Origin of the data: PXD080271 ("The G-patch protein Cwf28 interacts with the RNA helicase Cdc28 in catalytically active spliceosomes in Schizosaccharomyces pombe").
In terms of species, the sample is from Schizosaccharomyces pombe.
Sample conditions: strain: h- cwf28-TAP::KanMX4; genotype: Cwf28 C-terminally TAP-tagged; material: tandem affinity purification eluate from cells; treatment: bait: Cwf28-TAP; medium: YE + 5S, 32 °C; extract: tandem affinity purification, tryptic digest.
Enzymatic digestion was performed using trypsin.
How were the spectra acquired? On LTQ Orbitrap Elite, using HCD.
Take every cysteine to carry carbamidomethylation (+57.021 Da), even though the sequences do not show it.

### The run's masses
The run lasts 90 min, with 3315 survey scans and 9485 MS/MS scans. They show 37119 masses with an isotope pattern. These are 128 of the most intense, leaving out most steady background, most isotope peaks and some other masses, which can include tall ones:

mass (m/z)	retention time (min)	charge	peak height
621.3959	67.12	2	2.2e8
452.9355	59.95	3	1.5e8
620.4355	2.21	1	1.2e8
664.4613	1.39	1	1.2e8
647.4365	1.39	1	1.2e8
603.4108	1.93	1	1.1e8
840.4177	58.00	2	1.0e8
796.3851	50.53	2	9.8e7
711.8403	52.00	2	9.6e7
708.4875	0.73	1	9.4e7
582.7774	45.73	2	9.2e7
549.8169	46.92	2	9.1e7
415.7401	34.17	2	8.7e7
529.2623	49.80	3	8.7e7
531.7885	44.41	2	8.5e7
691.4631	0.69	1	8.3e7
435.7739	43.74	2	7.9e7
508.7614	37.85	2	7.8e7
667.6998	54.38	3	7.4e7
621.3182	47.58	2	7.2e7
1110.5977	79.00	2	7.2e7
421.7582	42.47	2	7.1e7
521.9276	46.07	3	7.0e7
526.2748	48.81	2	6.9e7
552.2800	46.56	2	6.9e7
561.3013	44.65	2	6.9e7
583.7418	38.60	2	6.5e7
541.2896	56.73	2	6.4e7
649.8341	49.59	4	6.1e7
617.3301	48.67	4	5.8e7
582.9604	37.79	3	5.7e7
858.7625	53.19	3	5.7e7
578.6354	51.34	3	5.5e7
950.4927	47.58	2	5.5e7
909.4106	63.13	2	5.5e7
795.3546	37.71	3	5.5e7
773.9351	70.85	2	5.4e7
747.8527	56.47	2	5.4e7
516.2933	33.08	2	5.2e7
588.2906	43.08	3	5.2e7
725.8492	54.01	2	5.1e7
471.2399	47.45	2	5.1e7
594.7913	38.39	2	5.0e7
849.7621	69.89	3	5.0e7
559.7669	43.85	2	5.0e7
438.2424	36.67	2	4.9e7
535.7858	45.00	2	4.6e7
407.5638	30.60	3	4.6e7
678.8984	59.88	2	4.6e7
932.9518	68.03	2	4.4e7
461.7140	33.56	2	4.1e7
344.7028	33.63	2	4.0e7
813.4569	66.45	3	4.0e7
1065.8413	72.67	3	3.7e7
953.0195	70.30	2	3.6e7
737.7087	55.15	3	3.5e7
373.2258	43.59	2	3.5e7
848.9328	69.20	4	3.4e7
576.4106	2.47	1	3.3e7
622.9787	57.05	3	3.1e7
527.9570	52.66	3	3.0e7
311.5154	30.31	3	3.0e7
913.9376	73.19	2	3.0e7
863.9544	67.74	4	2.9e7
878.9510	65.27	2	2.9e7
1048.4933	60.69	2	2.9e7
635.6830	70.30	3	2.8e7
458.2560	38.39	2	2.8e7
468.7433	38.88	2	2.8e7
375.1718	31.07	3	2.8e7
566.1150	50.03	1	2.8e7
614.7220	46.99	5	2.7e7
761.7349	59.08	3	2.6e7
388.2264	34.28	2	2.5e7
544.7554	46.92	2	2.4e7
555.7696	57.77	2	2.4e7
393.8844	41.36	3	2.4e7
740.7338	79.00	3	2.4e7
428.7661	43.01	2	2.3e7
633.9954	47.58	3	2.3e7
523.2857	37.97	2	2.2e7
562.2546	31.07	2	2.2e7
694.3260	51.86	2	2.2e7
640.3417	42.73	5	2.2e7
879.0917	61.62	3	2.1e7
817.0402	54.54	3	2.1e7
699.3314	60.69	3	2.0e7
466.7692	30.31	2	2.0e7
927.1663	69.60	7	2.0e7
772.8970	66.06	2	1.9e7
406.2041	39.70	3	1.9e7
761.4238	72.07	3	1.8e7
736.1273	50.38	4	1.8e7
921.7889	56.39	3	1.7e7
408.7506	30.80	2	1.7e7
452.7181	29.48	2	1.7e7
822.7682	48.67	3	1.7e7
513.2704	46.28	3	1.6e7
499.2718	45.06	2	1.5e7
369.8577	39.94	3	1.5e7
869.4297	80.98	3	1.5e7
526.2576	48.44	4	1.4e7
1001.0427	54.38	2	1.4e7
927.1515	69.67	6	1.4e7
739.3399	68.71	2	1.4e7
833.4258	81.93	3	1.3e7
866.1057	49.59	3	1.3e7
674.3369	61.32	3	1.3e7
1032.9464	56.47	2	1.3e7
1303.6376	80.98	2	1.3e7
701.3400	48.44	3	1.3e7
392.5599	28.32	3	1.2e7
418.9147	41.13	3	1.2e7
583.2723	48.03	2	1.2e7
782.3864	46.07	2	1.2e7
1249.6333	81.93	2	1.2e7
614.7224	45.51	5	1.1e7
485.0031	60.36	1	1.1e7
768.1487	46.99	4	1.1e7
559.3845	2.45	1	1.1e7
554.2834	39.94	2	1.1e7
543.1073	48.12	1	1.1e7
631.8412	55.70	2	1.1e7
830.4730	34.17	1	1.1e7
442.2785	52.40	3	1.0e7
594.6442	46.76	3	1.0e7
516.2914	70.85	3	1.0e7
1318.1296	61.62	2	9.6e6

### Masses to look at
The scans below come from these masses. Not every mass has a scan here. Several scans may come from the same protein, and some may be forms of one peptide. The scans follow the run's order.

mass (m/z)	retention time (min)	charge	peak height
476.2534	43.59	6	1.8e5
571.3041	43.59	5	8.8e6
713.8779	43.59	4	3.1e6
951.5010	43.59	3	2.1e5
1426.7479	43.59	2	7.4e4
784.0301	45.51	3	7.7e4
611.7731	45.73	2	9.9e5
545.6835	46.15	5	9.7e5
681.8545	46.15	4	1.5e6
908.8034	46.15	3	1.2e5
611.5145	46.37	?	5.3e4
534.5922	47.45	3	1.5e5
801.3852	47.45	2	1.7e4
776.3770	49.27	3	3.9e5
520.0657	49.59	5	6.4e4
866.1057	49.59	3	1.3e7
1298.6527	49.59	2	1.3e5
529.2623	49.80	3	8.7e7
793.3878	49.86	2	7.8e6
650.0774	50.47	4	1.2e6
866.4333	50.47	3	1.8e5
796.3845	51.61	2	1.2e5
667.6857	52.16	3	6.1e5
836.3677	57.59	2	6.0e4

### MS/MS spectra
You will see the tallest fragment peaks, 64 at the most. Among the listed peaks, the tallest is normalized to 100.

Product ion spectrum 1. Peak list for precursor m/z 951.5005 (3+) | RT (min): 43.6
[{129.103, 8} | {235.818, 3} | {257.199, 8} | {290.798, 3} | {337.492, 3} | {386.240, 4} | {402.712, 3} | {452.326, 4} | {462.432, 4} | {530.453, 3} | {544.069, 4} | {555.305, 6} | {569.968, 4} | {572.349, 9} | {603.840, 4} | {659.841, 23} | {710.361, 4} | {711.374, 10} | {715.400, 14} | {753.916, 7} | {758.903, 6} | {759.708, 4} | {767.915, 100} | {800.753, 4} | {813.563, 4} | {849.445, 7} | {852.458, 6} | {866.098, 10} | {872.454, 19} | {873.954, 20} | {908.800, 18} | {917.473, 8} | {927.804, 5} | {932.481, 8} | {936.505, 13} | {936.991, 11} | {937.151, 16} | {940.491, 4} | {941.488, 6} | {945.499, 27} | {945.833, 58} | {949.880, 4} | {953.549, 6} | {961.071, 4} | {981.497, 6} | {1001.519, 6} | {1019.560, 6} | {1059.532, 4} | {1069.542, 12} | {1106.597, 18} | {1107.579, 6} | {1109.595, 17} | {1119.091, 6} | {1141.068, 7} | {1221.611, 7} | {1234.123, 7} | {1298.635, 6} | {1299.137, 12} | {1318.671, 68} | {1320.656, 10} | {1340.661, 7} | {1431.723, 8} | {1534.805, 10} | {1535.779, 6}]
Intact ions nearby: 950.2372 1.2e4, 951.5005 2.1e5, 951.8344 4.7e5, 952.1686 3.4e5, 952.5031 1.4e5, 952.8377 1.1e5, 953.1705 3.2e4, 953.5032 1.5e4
Peptide call: KKETEVHEKPSQLPDSGLNYGLNIR (99%)
From: Pre-mRNA-splicing factor cwf28 (cwf28, O43031)
Labelled peaks:
  129.10 b2^2
  257.20 b2
  386.24 b3
  555.31 b9^2
  572.35 y5
  659.84 y12^2
  711.37 b12^2
  715.40 b6
  758.90 b13-H2O^2
  767.92 b13^2
  849.45 y7
  852.46 b7
  872.45 y16^2
  873.95 b15^2
  908.80 y24^3
  917.47 b16^2
  936.51 y17^2
  936.99 b17-H2O^2
  945.50 prec-H2O^3
  945.83 prec-NH3^3
  981.50 b8
  1019.56 y9
  1059.53 b19^2
  1069.54 y19^2
  1106.60 y10
  1109.60 b9
  1119.09 y20^2
  1141.07 b20^2
  1221.61 y11
  1234.12 y22^2
  1298.64 y23^2
  1299.14 y23^2 iso1
  1318.67 y12
  1534.81 b13

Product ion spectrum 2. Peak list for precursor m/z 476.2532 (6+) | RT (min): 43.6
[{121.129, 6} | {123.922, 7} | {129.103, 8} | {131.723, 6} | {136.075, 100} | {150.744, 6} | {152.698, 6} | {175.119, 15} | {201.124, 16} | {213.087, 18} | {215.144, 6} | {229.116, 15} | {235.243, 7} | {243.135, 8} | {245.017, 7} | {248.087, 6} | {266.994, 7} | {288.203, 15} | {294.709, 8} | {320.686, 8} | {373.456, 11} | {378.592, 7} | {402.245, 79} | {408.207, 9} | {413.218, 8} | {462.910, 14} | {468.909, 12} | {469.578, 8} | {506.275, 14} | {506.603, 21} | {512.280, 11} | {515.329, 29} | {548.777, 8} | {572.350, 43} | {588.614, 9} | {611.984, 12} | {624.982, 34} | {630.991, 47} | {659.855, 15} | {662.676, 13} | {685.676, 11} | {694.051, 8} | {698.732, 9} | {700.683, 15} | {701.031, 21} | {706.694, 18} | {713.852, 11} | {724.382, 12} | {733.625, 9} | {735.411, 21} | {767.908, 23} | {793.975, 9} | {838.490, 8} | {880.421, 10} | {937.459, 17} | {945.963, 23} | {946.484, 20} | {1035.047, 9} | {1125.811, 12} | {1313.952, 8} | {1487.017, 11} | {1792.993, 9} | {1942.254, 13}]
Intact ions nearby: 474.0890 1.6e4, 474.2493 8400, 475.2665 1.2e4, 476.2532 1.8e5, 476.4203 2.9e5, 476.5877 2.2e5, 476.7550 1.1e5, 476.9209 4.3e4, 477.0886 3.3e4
The same neutral mass as scan 1, at another charge and at about the same time. Shared peaks include that scan's b2^2, b13^2 and y5.
Peptide call: KKETEVHEKPSQLPDSGLNYGLNIR (90%)
From: Pre-mRNA-splicing factor cwf28 (cwf28, O43031)
Labelled peaks:
  129.10 b2^2
  136.08 imm Y
  175.12 y1
  201.12 int(EV-CO)
  213.09 int(PD)
  229.12 int(EV)
  288.20 y2
  402.25 y3
  512.28 b13^3
  515.33 y4
  572.35 y5
  611.98 b16^3
  630.99 b17^3
  706.69 b19^3
  735.41 y6
  767.91 b13^2
  937.46 b17-NH3^2
  945.96 b17^2

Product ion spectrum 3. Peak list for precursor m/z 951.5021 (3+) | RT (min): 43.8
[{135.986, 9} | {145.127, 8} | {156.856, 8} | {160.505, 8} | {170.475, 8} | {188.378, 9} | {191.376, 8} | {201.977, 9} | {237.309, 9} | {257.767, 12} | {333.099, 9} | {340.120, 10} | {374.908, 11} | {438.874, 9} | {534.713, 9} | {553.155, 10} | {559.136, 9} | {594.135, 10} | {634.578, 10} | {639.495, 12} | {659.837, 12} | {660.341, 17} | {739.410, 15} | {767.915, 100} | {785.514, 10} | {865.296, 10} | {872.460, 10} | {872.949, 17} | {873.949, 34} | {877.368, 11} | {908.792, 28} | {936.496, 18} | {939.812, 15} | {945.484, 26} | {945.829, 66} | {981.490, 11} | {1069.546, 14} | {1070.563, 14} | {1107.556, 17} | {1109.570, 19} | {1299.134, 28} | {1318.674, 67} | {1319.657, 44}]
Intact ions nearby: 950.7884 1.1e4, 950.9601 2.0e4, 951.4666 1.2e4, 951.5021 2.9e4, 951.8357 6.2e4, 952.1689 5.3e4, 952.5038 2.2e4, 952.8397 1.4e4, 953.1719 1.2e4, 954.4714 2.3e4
Same precursor as scan 1 and at about the same time. The peaks in common include scan 1's b13^2, b15^2, y12, y12^2, y16^2, y17^2, y19^2 and y24^3.
Peptide call: KKETEVHEKPSQLPDSGLNYGLNIR (60%)
From: Pre-mRNA-splicing factor cwf28 (cwf28, O43031), if the peptide is right
Labelled peaks:
  659.84 y12^2
  660.34 y12^2 iso1
  767.92 b13^2
  872.46 y16^2
  873.95 b15^2
  908.79 y24^3
  936.50 y17^2
  945.48 prec-H2O^3
  945.83 prec-NH3^3
  981.49 b8
  1069.55 y19^2
  1318.67 y12

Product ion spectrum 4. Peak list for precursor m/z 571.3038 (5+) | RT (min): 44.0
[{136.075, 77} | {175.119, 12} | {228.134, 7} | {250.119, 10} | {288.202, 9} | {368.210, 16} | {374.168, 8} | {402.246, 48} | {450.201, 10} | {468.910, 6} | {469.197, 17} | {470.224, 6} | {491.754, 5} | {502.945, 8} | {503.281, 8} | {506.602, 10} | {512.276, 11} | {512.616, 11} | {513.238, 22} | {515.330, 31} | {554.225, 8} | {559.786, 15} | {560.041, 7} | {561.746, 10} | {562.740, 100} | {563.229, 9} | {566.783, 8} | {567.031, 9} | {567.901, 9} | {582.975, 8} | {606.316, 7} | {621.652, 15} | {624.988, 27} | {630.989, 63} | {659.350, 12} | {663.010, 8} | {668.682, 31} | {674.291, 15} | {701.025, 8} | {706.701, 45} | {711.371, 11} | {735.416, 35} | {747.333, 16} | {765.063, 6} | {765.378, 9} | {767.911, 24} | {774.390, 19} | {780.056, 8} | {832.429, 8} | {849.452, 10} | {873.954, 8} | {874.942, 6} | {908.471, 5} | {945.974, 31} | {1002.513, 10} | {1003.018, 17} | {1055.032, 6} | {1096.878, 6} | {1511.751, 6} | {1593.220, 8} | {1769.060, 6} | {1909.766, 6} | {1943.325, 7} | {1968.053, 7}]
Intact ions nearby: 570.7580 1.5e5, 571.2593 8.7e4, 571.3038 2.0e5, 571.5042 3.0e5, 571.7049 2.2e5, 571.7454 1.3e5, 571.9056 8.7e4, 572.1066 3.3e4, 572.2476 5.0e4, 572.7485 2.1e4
The same neutral mass as scan 1, at another charge and at about the same time. Recurring here: that scan's b12^2, b13^2, b15^2 and y7.
Peptide call: KKETEVHEKPSQLPDSGLNYGLNIR (90%)
From: Pre-mRNA-splicing factor cwf28 (cwf28, O43031)
Labelled peaks:
  136.08 imm Y
  175.12 y1
  228.13 int(LN)
  288.20 y2
  368.21 y6^2
  402.25 y3
  470.22 int(PDSGL)
  512.28 b13^3
  515.33 y4
  567.90 prec-NH3^5
  582.98 b15^3
  630.99 b17^3
  668.68 b18^3
  706.70 b19^3
  711.37 b12^2
  735.42 y6
  767.91 b13^2
  780.06 b21^3
  832.43 y7-NH3
  849.45 y7
  873.95 b15^2
  908.47 b16-H2O^2
  945.97 b17^2
  1002.51 b18^2
  1003.02 b18^2 iso1

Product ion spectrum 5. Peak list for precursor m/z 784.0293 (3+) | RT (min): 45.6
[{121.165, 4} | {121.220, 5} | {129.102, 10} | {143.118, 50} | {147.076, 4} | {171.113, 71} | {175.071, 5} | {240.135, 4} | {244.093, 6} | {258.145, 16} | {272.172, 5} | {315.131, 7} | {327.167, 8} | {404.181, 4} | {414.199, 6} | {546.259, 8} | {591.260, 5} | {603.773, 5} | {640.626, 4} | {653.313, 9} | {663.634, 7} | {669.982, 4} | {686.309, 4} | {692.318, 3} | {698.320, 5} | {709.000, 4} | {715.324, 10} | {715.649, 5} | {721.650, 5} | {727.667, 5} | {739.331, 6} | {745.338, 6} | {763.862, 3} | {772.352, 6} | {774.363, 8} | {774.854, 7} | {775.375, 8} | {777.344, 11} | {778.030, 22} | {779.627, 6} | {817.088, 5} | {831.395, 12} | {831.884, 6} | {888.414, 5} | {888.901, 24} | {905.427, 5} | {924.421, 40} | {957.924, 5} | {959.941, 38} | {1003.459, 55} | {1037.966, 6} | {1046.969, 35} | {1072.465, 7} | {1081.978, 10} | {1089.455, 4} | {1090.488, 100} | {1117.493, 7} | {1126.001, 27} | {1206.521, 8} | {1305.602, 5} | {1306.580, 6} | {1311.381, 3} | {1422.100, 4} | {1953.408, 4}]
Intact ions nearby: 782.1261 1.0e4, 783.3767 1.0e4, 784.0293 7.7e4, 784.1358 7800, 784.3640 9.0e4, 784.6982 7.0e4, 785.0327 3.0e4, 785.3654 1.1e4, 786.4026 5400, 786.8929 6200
Peptide call: VASSSAADNEIVDWKANN(+0.98)SNEK (40%) or VASSSAADNEIVDWKAN(+0.98)NSNEK (40%) or VASSSAADNEIVDWKANNSN(+0.98)EK (15%)
The doubt is over which residue is modified.
From: Pre-mRNA-splicing factor cwf28 (cwf28, O43031)
Labelled peaks, assuming the first:
  129.10 y1-H2O
  143.12 a2
  147.08 int(SS-CO)
  171.11 b2
  175.07 int(SS)
  240.14 b3-H2O
  244.09 int(NE)
  258.15 b3
  327.17 b4-H2O
  414.20 b5-H2O
  546.26 y9^2
  603.77 y10^2
  653.31 y11^2
  698.32 y19^3
  774.36 y13^2
  777.34 y7
  778.03 prec-H2O^3
  831.40 y14^2
  888.41 y8-NH3
  888.90 y15^2
  905.43 y8
  924.42 y16^2
  959.94 y17^2
  1003.46 y18^2
  1037.97 b20^2
  1046.97 y19^2
  1081.98 y20-NH3^2
  1090.49 y20^2
  1117.49 y21-NH3^2
  1126.00 y21^2
  1206.52 y10
  1305.60 y11

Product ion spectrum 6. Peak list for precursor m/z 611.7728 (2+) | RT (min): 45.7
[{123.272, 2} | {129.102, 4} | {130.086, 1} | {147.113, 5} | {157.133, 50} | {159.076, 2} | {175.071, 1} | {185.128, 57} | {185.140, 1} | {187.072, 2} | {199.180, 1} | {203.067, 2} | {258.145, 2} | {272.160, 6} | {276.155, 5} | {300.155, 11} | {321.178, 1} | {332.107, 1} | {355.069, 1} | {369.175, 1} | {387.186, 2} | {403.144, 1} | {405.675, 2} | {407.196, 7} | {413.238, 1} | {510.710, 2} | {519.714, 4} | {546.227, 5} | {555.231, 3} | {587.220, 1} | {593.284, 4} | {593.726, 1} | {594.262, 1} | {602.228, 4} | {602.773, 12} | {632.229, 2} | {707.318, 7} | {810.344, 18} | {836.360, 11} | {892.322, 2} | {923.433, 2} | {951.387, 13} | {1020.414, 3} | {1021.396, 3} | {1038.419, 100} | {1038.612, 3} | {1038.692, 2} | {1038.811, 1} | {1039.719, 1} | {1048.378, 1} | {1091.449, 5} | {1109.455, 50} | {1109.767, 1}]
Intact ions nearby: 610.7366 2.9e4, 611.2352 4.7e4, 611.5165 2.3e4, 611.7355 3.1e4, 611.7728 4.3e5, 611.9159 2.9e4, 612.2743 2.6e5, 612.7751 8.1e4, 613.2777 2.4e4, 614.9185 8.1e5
Peptide call: IASDENWMEK (99%)
From: Pre-mRNA-splicing factor cwf28 (cwf28, O43031)
Labelled peaks:
  129.10 y1-H2O
  130.09 y1-NH3
  147.11 y1
  157.13 a2
  159.08 int(AS)
  175.07 int(SD-CO)
  185.13 b2
  203.07 int(SD)
  258.15 y2-H2O
  272.16 b3
  276.16 y2
  332.11 int(SDE)
  369.18 b4-H2O
  387.19 b4
  403.14 int(ASDE)
  407.20 y3
  510.71 y8-H2O^2
  519.71 y8^2
  546.23 y9-H2O^2
  555.23 y9^2
  602.77 prec-H2O^2
  707.32 y5
  836.36 y6
  951.39 y7
  1020.41 y8-H2O
  1021.40 y8-NH3
  1038.42 y8
  1091.45 y9-H2O
  1109.46 y9

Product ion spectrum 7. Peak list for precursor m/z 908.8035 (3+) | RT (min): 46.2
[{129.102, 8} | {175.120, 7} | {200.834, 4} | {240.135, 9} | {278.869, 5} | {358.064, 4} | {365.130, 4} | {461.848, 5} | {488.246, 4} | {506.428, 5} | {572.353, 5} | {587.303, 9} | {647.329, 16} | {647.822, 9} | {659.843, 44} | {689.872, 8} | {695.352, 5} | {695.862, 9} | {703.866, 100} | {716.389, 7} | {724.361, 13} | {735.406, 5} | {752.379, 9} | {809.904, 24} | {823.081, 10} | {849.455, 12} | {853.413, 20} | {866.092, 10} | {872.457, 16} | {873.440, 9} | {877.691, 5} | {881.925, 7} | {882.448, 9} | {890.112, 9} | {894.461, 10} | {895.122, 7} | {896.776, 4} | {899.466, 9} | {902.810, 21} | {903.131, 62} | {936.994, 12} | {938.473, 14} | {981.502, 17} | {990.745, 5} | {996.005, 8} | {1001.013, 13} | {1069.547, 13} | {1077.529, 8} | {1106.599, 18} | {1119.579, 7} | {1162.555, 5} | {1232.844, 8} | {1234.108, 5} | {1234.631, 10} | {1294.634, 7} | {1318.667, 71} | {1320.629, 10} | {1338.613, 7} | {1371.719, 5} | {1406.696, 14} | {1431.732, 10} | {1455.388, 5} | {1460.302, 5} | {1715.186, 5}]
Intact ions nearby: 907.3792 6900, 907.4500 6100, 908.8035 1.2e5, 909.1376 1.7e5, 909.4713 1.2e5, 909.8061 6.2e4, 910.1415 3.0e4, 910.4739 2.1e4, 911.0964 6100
Relative to scan 2, this peptide measures about 128.09 Da lighter. The peaks in common include scan 2's y1, y5 and y6. Shifted by that mass, divided by the ion's charge: that scan's b13^2 to 703.87 (b12^2 here), b17^2 to 881.93 (b16^2 here).
Peptide call: KETEVHEKPSQLPDSGLNYGLNIR (99%)
From: Pre-mRNA-splicing factor cwf28 (cwf28, O43031)
Labelled peaks:
  175.12 y1
  240.14 b2-H2O
  572.35 y5
  587.30 b5
  647.33 b11^2
  659.84 y12^2
  695.35 b12-NH3^2
  703.87 b12^2
  716.39 y13^2
  724.36 b6
  735.41 y6
  752.38 b13^2
  809.90 b14^2
  849.46 y7
  853.41 b7
  872.46 y16^2
  881.93 b16^2
  902.81 prec-H2O^3
  903.13 prec-NH3^3
  938.47 b17^2
  981.50 b8
  1001.01 y18^2
  1069.55 y19^2
  1106.60 y10
  1234.11 y22^2
  1318.67 y12
  1431.73 y13

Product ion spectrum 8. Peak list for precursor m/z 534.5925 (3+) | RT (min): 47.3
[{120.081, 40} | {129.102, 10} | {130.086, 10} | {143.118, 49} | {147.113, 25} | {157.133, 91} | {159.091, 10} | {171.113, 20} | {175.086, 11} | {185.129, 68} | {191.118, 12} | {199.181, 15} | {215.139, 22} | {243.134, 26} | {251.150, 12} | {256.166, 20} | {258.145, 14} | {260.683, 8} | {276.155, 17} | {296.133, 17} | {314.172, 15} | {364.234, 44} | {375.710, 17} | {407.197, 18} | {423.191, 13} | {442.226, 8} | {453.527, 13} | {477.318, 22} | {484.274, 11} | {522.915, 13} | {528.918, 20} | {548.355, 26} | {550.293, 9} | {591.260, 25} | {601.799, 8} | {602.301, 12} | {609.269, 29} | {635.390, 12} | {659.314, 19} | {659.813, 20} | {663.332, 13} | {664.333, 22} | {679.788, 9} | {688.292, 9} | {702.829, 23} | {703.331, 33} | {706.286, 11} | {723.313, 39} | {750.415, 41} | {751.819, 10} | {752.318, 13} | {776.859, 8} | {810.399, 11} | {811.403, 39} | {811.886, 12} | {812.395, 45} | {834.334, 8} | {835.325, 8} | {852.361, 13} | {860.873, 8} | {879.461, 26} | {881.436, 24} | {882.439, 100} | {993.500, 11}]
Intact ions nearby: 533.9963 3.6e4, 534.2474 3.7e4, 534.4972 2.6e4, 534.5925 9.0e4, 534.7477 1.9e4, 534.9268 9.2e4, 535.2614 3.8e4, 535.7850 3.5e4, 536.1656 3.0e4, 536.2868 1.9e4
Peptide call: IIHIASDENWM(+15.99)EK (95%)
From: Pre-mRNA-splicing factor cwf28 (cwf28, O43031)
Labelled peaks:
  129.10 y1-H2O
  130.09 y1-NH3
  147.11 y1
  159.09 imm W
  199.18 a2
  258.15 y2-H2O
  276.16 y2
  296.13 y4-H2O^2
  364.23 b3
  375.71 b7^2
  423.19 y3
  477.32 b4
  528.92 prec-NH3^3
  548.36 b5
  591.26 y4-H2O
  609.27 y4
  635.39 b6
  659.31 y5-CH4SO
  679.79 y11-NH3^2
  706.29 y5-NH3
  723.31 y5
  750.42 b7
  835.33 y6-NH3
  852.36 y6
  879.46 b8
  993.50 b9
Likely co-fragmented peptide: ALAFNSISDK (2+), giving b2 185.13, b3 256.17, y6 663.33, y7 810.40, y8 881.44

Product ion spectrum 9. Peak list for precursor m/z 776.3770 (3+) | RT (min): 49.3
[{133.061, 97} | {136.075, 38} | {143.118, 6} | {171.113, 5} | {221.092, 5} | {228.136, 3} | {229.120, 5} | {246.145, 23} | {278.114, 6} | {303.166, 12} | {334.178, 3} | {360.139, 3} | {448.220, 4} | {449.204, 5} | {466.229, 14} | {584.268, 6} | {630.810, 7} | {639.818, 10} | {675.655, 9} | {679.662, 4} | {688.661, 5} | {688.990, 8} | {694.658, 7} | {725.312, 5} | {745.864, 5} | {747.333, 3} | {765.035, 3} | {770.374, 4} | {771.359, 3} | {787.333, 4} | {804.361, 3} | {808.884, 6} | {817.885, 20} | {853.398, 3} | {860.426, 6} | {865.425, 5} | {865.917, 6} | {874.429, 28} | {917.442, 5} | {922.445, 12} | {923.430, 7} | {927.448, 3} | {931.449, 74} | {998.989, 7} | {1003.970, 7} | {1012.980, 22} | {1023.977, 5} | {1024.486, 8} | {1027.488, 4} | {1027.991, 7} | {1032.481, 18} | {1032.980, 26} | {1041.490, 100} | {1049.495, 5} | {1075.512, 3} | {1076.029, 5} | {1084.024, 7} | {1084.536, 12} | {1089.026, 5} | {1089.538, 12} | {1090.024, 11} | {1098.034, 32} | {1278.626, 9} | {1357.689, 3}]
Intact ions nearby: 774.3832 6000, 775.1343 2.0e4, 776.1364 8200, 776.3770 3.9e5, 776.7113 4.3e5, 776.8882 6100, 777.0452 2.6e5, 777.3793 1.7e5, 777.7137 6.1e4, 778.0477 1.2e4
Peptide call: ETEVHEKPSQLPDSGLNYGLN (99%)
From: Pre-mRNA-splicing factor cwf28 (cwf28, O43031)
Labelled peaks:
  133.06 y1
  136.08 imm Y
  143.12 int(GL-CO)
  171.11 int(GL)
  221.09 int(YG)
  228.14 y2-H2O
  229.12 y2-NH3
  246.15 y2
  278.11 int(NY)
  303.17 y3
  334.18 int(YGL)
  360.14 b3
  448.22 y4-H2O
  449.20 y4-NH3
  466.23 y4
  584.27 int(PDSGLN)
  630.81 b11-H2O^2
  639.82 b11^2
  725.31 b6
  745.86 b13^2
  770.37 prec-H2O^3
  808.88 b15-H2O^2
  817.89 b15^2
  853.40 b7
  865.43 b16-H2O^2
  865.92 b16-NH3^2
  874.43 b16^2
  922.45 b17-H2O^2
  931.45 b17^2
  1003.97 b18-H2O^2
  1012.98 b18^2
  1032.98 b19-NH3^2
  1041.49 b19^2
  1049.50 y10
  1089.03 b20-H2O^2
  1098.03 b20^2
  1278.63 b11

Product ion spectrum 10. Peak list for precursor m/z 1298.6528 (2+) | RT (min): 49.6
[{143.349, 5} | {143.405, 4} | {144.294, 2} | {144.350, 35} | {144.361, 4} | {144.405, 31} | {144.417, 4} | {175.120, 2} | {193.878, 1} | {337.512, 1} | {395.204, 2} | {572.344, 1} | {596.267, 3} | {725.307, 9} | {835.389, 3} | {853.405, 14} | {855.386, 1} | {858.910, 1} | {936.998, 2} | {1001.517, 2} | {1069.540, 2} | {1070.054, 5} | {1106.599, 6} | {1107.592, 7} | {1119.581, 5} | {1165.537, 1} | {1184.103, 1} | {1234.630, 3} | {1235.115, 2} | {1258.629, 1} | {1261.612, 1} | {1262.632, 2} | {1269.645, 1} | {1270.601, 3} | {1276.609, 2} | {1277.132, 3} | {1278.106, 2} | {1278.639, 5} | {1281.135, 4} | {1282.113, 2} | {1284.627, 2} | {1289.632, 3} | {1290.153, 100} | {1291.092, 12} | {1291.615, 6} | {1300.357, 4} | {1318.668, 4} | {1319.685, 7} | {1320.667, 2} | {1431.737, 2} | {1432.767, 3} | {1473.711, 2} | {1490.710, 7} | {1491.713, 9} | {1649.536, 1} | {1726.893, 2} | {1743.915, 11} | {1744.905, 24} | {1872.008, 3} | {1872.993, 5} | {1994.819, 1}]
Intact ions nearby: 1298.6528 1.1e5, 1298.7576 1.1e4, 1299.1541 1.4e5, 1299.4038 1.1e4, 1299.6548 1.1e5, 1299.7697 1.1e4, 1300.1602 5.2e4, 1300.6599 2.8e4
Against scan 7, this peptide measures about 128.10 Da lighter. Shared peaks include scan 7's y1, y5, y10, y12, y13 and y19^2. Shifted by that mass: that scan's b6 to 596.27 (b5 here), b7 to 725.31 (b6 here), b8 to 853.41 (b7 here).
Peptide call: ETEVHEKPSQLPDSGLNYGLNIR (90%)
From: Pre-mRNA-splicing factor cwf28 (cwf28, O43031)
Labelled peaks:
  175.12 y1
  395.20 int(HEK)
  572.34 y5
  596.27 b5
  725.31 b6
  835.39 b7-H2O
  853.41 b7
  1069.54 y19^2
  1106.60 y10
  1165.54 b10
  1261.61 b11-NH3
  1278.64 b11
  1289.63 prec-H2O^2
  1290.15 prec-NH3^2
  1318.67 y12
  1431.74 y13
  1473.71 b13-NH3
  1490.71 b13
  1491.71 b13 iso1
  1726.89 y16-NH3
  1743.92 y16
  1872.01 y17

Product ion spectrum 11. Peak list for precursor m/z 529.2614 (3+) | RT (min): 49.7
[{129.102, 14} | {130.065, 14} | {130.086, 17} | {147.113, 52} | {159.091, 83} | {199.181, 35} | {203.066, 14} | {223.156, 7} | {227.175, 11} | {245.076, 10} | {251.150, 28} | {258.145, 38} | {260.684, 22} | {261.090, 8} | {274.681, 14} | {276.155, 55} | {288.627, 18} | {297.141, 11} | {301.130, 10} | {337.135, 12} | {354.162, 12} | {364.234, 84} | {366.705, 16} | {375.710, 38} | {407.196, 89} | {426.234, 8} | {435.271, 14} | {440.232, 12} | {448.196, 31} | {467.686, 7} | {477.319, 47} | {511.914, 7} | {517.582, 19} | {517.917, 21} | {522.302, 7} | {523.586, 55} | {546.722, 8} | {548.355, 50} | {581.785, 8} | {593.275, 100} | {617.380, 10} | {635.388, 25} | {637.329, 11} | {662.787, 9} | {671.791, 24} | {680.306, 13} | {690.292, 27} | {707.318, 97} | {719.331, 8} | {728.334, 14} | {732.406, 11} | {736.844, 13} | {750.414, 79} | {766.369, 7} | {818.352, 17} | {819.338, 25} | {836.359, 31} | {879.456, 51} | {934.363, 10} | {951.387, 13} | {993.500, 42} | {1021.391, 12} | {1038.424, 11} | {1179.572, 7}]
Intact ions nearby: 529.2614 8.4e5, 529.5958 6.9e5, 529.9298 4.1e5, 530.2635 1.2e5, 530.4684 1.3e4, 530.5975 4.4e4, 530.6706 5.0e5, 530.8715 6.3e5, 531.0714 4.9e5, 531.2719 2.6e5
Relative to scan 8, this peptide measures about 15.99 Da lighter. Shared peaks include that scan's b5, b6, b7, b7^2, b8, b9, y1 and y2. Moved by the same mass: that scan's y3 to 407.20, y4 to 593.28, y5 to 707.32, y6 to 836.36.
Peptide call: IIHIASDENWMEK (99%)
From: Pre-mRNA-splicing factor cwf28 (cwf28, O43031)
Labelled peaks:
  129.10 y1-H2O
  130.09 y1-NH3
  147.11 y1
  159.09 imm W
  199.18 a2
  203.07 int(SD)
  223.16 int(IH-CO)
  227.18 b2
  245.08 int(DE)
  251.15 int(IH)
  258.15 y2-H2O
  261.09 int(ME)
  274.68 b5^2
  276.16 y2
  288.63 y4-NH3^2
  297.14 y4^2
  301.13 int(NW)
  354.16 y5^2
  364.23 b3
  366.71 b7-H2O^2
  375.71 b7^2
  407.20 y3
  435.27 int(IHIA)
  440.23 b8^2
  467.69 y7-NH3^2
  477.32 b4
  523.59 prec-NH3^3
  546.72 y9-NH3^2
  548.36 b5
  581.79 b10-NH3^2
  593.28 y4
  617.38 b6-H2O
  635.39 b6
  671.79 y11-NH3^2
  680.31 y11^2
  690.29 y5-NH3
  707.32 y5
  728.33 y12-NH3^2
  732.41 b7-H2O
  736.84 y12^2
  750.41 b7
  818.35 y6-H2O
  819.34 y6-NH3
  836.36 y6
  879.46 b8
  934.36 y7-NH3
  951.39 y7
  993.50 b9
  1021.39 y8-NH3
  1038.42 y8
  1179.57 b10

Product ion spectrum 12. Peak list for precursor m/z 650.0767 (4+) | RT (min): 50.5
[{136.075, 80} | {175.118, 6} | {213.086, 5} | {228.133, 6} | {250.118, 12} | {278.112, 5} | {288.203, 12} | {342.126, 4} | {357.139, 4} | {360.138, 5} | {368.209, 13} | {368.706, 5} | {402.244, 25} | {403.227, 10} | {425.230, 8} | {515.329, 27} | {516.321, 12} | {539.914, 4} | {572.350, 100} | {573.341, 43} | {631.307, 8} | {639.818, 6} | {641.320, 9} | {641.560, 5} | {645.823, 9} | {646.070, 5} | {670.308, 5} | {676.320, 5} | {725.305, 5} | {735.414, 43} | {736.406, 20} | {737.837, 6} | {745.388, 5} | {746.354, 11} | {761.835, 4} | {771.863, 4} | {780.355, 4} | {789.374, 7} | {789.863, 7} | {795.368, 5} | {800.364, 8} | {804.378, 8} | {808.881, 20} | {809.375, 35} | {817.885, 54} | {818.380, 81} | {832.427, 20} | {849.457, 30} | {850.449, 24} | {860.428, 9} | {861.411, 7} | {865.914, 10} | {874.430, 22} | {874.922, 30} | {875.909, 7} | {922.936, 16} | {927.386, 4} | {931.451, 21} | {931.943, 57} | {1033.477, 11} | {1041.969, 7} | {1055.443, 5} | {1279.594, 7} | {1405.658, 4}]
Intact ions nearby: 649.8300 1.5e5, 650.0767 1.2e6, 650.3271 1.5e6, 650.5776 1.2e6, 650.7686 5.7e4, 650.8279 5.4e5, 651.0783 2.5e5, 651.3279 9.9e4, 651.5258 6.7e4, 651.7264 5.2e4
Peptide call: ETEVHEKPSQ(+0.98)LPDSGLNYGLNIR (50%) or ETEVHEKPSQLPDSGLN(+0.98)YGLNIR (20%) or ETEVHEKPSQLPDSGLNYGLNIR at M+1 (15%)
From: Pre-mRNA-splicing factor cwf28 (cwf28, O43031)
Labelled peaks, assuming the first:
  136.08 imm Y
  175.12 y1
  213.09 b2-H2O
  228.13 int(LN)
  250.12 int(NY-CO)
  278.11 int(NY)
  288.20 y2
  342.13 b3-H2O
  357.14 int(PDSG)
  360.14 b3
  368.21 y6^2
  402.24 y3
  425.23 y7^2
  515.33 y4
  572.35 y5
  631.31 b11-H2O^2
  645.82 prec-NH3^4
  646.07 prec-NH3^4 iso1
  725.31 b6
  735.41 y6
  737.84 b13-NH3^2
  746.35 b13^2
  789.86 b14^2
  809.38 b15-H2O^2
  818.38 b15^2
  832.43 y7-NH3
  849.46 y7
  865.91 b16-H2O^2
  874.92 b16^2
  922.94 b17-H2O^2
  931.94 b17^2
  1033.48 b19-NH3^2
  1041.97 b19^2
  1279.59 b11

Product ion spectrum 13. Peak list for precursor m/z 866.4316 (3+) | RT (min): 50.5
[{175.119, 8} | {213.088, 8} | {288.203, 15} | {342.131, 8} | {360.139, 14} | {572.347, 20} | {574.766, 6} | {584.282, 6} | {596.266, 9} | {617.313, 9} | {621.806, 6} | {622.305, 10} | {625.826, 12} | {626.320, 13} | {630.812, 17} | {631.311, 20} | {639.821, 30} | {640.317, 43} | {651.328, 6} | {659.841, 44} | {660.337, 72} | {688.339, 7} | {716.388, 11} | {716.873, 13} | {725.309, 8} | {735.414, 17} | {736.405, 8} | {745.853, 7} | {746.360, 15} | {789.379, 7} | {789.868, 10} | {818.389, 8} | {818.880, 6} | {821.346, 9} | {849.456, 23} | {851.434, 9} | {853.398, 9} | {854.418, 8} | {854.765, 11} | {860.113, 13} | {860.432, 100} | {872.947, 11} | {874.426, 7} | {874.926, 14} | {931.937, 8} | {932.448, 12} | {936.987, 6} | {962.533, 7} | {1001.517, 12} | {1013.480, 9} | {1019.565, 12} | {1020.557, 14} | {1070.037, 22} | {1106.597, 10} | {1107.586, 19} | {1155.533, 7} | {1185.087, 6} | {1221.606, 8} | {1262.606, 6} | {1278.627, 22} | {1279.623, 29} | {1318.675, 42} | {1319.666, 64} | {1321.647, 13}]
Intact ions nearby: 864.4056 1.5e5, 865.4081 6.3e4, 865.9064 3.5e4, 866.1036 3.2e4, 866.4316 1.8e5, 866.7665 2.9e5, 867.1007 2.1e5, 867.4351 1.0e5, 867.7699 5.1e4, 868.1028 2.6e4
Compared with scan 10, this peptide measures about 0.98 Da heavier. Recurring here: scan 10's b5, b6, b7, y1, y5, y10 and y12. Shifted by that mass, divided by the ion's charge: that scan's b11 to 1279.62, y19^2 to 1070.04.
Peptide call: ETEVHEKPSQ(+0.98)LPDSGLNYGLNIR (90%)
From: Pre-mRNA-splicing factor cwf28 (cwf28, O43031)
Labelled peaks:
  175.12 y1
  213.09 b2-H2O
  288.20 y2
  342.13 b3-H2O
  360.14 b3
  572.35 y5
  574.77 b10-H2O^2
  596.27 b5
  631.31 b11-H2O^2
  640.32 b11^2
  651.33 y12-NH3^2
  659.84 y12^2
  716.39 y13^2
  725.31 b6
  735.41 y6
  746.36 b13^2
  789.87 b14^2
  818.39 b15^2
  849.46 y7
  853.40 b7
  860.43 prec-H2O^3
  872.95 y16^2
  874.93 b16^2
  931.94 b17^2
  932.45 b8-H2O
  936.99 y17^2
  962.53 y8
  1001.52 y18^2
  1013.48 b18^2
  1019.57 y9
  1070.04 y19^2
  1106.60 y10
  1155.53 b21^2
  1221.61 y11
  1262.61 b11-NH3
  1279.62 b11
  1318.68 y12

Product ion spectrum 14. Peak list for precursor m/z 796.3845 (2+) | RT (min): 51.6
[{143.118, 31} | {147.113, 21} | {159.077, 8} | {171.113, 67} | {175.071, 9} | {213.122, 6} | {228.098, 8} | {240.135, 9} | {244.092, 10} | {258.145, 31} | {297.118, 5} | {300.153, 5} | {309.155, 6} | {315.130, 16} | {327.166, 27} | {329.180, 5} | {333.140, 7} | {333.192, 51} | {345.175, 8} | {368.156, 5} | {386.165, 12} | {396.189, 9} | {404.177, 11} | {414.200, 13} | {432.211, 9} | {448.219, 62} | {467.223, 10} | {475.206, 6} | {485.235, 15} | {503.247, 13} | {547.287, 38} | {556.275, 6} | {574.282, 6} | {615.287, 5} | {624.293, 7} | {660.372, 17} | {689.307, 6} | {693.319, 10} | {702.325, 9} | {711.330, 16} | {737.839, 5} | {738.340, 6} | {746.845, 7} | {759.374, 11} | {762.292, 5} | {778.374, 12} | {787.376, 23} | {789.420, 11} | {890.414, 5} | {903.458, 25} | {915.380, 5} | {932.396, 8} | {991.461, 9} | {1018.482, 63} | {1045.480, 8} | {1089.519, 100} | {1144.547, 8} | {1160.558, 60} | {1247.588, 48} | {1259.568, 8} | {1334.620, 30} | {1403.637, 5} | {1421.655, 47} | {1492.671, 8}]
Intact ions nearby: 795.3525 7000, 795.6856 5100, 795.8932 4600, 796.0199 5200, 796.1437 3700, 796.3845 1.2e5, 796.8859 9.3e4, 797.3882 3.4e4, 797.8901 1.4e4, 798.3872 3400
Peptide call: VASSSAADNEIVDWK (99%)
From: Pre-mRNA-splicing factor cwf28 (cwf28, O43031)
Labelled peaks:
  143.12 a2
  147.11 y1
  159.08 int(AS)
  171.11 b2
  175.07 int(SS)
  240.14 b3-H2O
  244.09 int(NE)
  258.15 b3
  327.17 b4-H2O
  333.14 int(ASSS)
  333.19 y2
  345.18 b4
  414.20 b5-H2O
  432.21 b5
  448.22 y3
  485.24 b6-H2O
  503.25 b6
  547.29 y4
  556.28 b7-H2O
  574.28 b7
  615.29 y11-H2O^2
  624.29 y11^2
  660.37 y5
  689.31 b8
  702.33 y13-H2O^2
  711.33 y13^2
  737.84 y14-H2O^2
  738.34 y14-NH3^2
  746.85 y14^2
  787.38 prec-H2O^2
  789.42 y6
  903.46 y7
  932.40 b10
  1018.48 y8
  1045.48 b11
  1089.52 y9
  1144.55 b12
  1160.56 y10
  1247.59 y11
  1259.57 b13
  1334.62 y12
  1403.64 y13-H2O
  1421.66 y13

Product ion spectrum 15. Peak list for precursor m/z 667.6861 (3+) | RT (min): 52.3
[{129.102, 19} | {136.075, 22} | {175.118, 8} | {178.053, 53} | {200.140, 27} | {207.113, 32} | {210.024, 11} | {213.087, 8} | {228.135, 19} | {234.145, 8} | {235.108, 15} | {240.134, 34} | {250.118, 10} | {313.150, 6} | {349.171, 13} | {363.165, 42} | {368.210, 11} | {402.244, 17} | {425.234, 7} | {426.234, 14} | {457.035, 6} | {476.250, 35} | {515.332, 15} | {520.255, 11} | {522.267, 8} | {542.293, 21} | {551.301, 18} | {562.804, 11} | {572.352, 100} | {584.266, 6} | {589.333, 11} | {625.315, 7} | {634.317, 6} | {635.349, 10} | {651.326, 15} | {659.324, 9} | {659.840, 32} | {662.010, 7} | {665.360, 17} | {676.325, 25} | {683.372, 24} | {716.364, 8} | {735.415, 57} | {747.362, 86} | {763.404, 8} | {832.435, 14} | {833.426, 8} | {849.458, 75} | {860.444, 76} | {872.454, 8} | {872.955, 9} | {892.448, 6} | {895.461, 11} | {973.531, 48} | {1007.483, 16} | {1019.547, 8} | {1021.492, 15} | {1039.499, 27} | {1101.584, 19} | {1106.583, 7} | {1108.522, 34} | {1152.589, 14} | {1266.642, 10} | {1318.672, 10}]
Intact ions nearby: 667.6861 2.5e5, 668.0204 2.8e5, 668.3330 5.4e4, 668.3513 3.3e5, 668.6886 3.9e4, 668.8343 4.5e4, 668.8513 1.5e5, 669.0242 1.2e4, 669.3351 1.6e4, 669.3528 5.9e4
Relative to scan 10, this peptide measures about 595.25 Da lighter. Shared peaks include that scan's y1, y5, y10 and y12. Moved by the same mass: that scan's b11 to 683.37 (b6 here), b13 to 895.46 (b8 here).
Peptide call: EKPSQLPDSGLNYGLNIR (99%)
From: Pre-mRNA-splicing factor cwf28 (cwf28, O43031)
Labelled peaks:
  136.08 imm Y
  175.12 y1
  200.14 int(LN-CO)
  213.09 int(PD)
  228.14 int(LN)
  240.13 b2-H2O
  313.15 int(PSQ)
  368.21 y6^2
  402.24 y3
  425.23 y7^2
  426.23 int(PSQL)
  515.33 y4
  520.26 b10^2
  572.35 y5
  584.27 int(PDSGLN)
  625.32 b12-NH3^2
  651.33 y12-NH3^2
  659.84 y12^2
  662.01 prec-NH3^3
  665.36 b6-H2O
  683.37 b6
  735.42 y6
  763.40 b7-NH3
  832.44 y7-NH3
  849.46 y7
  872.45 y16^2
  872.96 y16^2 iso1
  895.46 b8
  1021.49 b10-H2O
  1039.50 b10
  1106.58 y10
  1152.59 b11
  1266.64 b12
  1318.67 y12

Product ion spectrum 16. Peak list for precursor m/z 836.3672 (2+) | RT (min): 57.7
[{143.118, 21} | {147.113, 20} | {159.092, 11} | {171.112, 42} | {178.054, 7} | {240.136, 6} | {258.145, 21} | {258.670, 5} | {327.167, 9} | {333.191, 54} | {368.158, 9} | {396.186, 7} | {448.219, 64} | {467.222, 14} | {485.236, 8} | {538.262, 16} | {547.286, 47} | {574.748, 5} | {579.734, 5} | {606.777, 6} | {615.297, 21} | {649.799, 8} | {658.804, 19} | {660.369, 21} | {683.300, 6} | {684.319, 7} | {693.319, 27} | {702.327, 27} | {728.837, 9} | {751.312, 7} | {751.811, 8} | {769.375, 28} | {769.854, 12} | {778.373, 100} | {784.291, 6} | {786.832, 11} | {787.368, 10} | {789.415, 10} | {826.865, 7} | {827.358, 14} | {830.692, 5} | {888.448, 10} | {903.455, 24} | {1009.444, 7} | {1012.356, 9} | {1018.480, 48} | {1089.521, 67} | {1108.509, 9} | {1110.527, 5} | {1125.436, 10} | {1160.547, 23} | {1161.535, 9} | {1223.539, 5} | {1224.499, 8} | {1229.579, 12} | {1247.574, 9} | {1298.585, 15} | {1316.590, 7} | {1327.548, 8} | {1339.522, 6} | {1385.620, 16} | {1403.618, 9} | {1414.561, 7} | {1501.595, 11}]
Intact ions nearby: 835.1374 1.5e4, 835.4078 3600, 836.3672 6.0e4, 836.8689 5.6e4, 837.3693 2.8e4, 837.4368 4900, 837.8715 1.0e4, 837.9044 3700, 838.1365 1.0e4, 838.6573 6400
Against scan 14, this peptide measures about 79.97 Da heavier. Recurring here: that scan's y3, y4, y5, y6, y7, y8, y9 and y10. Moved by the same mass: that scan's b10 to 1012.36, b11 to 1125.44, b12 to 1224.50, b13 to 1339.52, y11 to 1327.55.
Peptide call: VASSS(+79.97)AADNEIVDWK (95%) or VASS(+79.97)SAADNEIVDWK (5%)
The doubt is over which residue is modified.
From: Pre-mRNA-splicing factor cwf28 (cwf28, O43031)
Labelled peaks, assuming the first:
  143.12 a2
  147.11 y1
  159.09 imm W
  171.11 b2
  240.14 b3-H2O
  258.15 b3
  327.17 b4-H2O
  333.19 y2
  448.22 y3
  485.24 b6-H3PO4
  547.29 y4
  615.30 y11-H3PO4^2
  658.80 y12-H3PO4^2
  660.37 y5
  702.33 y13-H3PO4^2
  751.31 y13^2
  751.81 y13^2 iso1
  786.83 y14^2
  787.37 prec-H3PO4^2
  789.42 y6
  827.36 prec-H2O^2
  903.46 y7
  1012.36 b10
  1018.48 y8
  1089.52 y9
  1125.44 b11
  1160.55 y10
  1224.50 b12
  1229.58 y11-H3PO4
  1316.59 y12-H3PO4
  1327.55 y11
  1339.52 b13

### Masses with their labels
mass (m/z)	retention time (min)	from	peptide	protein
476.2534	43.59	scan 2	KKETEVHEKPSQLPDSGLNYGLNIR	cwf28
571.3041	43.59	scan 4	KKETEVHEKPSQLPDSGLNYGLNIR	cwf28
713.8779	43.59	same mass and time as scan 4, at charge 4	KKETEVHEKPSQLPDSGLNYGLNIR	cwf28
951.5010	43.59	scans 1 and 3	KKETEVHEKPSQLPDSGLNYGLNIR	cwf28
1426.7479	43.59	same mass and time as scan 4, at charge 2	KKETEVHEKPSQLPDSGLNYGLNIR	cwf28
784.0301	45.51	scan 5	VASSSAADNEIVDWKANN(+0.98)SNEK (site uncertain)	cwf28
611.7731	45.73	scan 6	IASDENWMEK	cwf28
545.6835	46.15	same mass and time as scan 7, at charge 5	KETEVHEKPSQLPDSGLNYGLNIR	cwf28
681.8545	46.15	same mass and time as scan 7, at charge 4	KETEVHEKPSQLPDSGLNYGLNIR	cwf28
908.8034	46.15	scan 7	KETEVHEKPSQLPDSGLNYGLNIR	cwf28
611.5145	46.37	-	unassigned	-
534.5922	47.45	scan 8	IIHIASDENWM(+15.99)EK	cwf28
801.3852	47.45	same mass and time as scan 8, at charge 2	IIHIASDENWM(+15.99)EK	cwf28
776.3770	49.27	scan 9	ETEVHEKPSQLPDSGLNYGLN	cwf28
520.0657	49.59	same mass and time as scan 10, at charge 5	ETEVHEKPSQLPDSGLNYGLNIR	cwf28
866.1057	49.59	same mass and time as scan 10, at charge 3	ETEVHEKPSQLPDSGLNYGLNIR	cwf28
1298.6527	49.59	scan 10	ETEVHEKPSQLPDSGLNYGLNIR	cwf28
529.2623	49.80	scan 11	IIHIASDENWMEK	cwf28
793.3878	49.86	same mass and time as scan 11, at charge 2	IIHIASDENWMEK	cwf28
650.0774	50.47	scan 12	ETEVHEKPSQ(+0.98)LPDSGLNYGLNIR (modification uncertain)	cwf28
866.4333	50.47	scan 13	ETEVHEKPSQ(+0.98)LPDSGLNYGLNIR	cwf28
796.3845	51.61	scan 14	VASSSAADNEIVDWK	cwf28
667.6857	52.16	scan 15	EKPSQLPDSGLNYGLNIR	cwf28
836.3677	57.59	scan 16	VASSS(+79.97)AADNEIVDWK (site uncertain)	cwf28

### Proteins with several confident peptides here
- Scans 1, 2, 4, 5, 6, 7, 8, 9, 10, 11, 12, 13, 14, 15 and 16: 9 peptides of Pre-mRNA-splicing factor cwf28 (cwf28, O43031). These scans cover residues 55-67 and 74-120 of its 381 residues. Scan 3 may belong here too.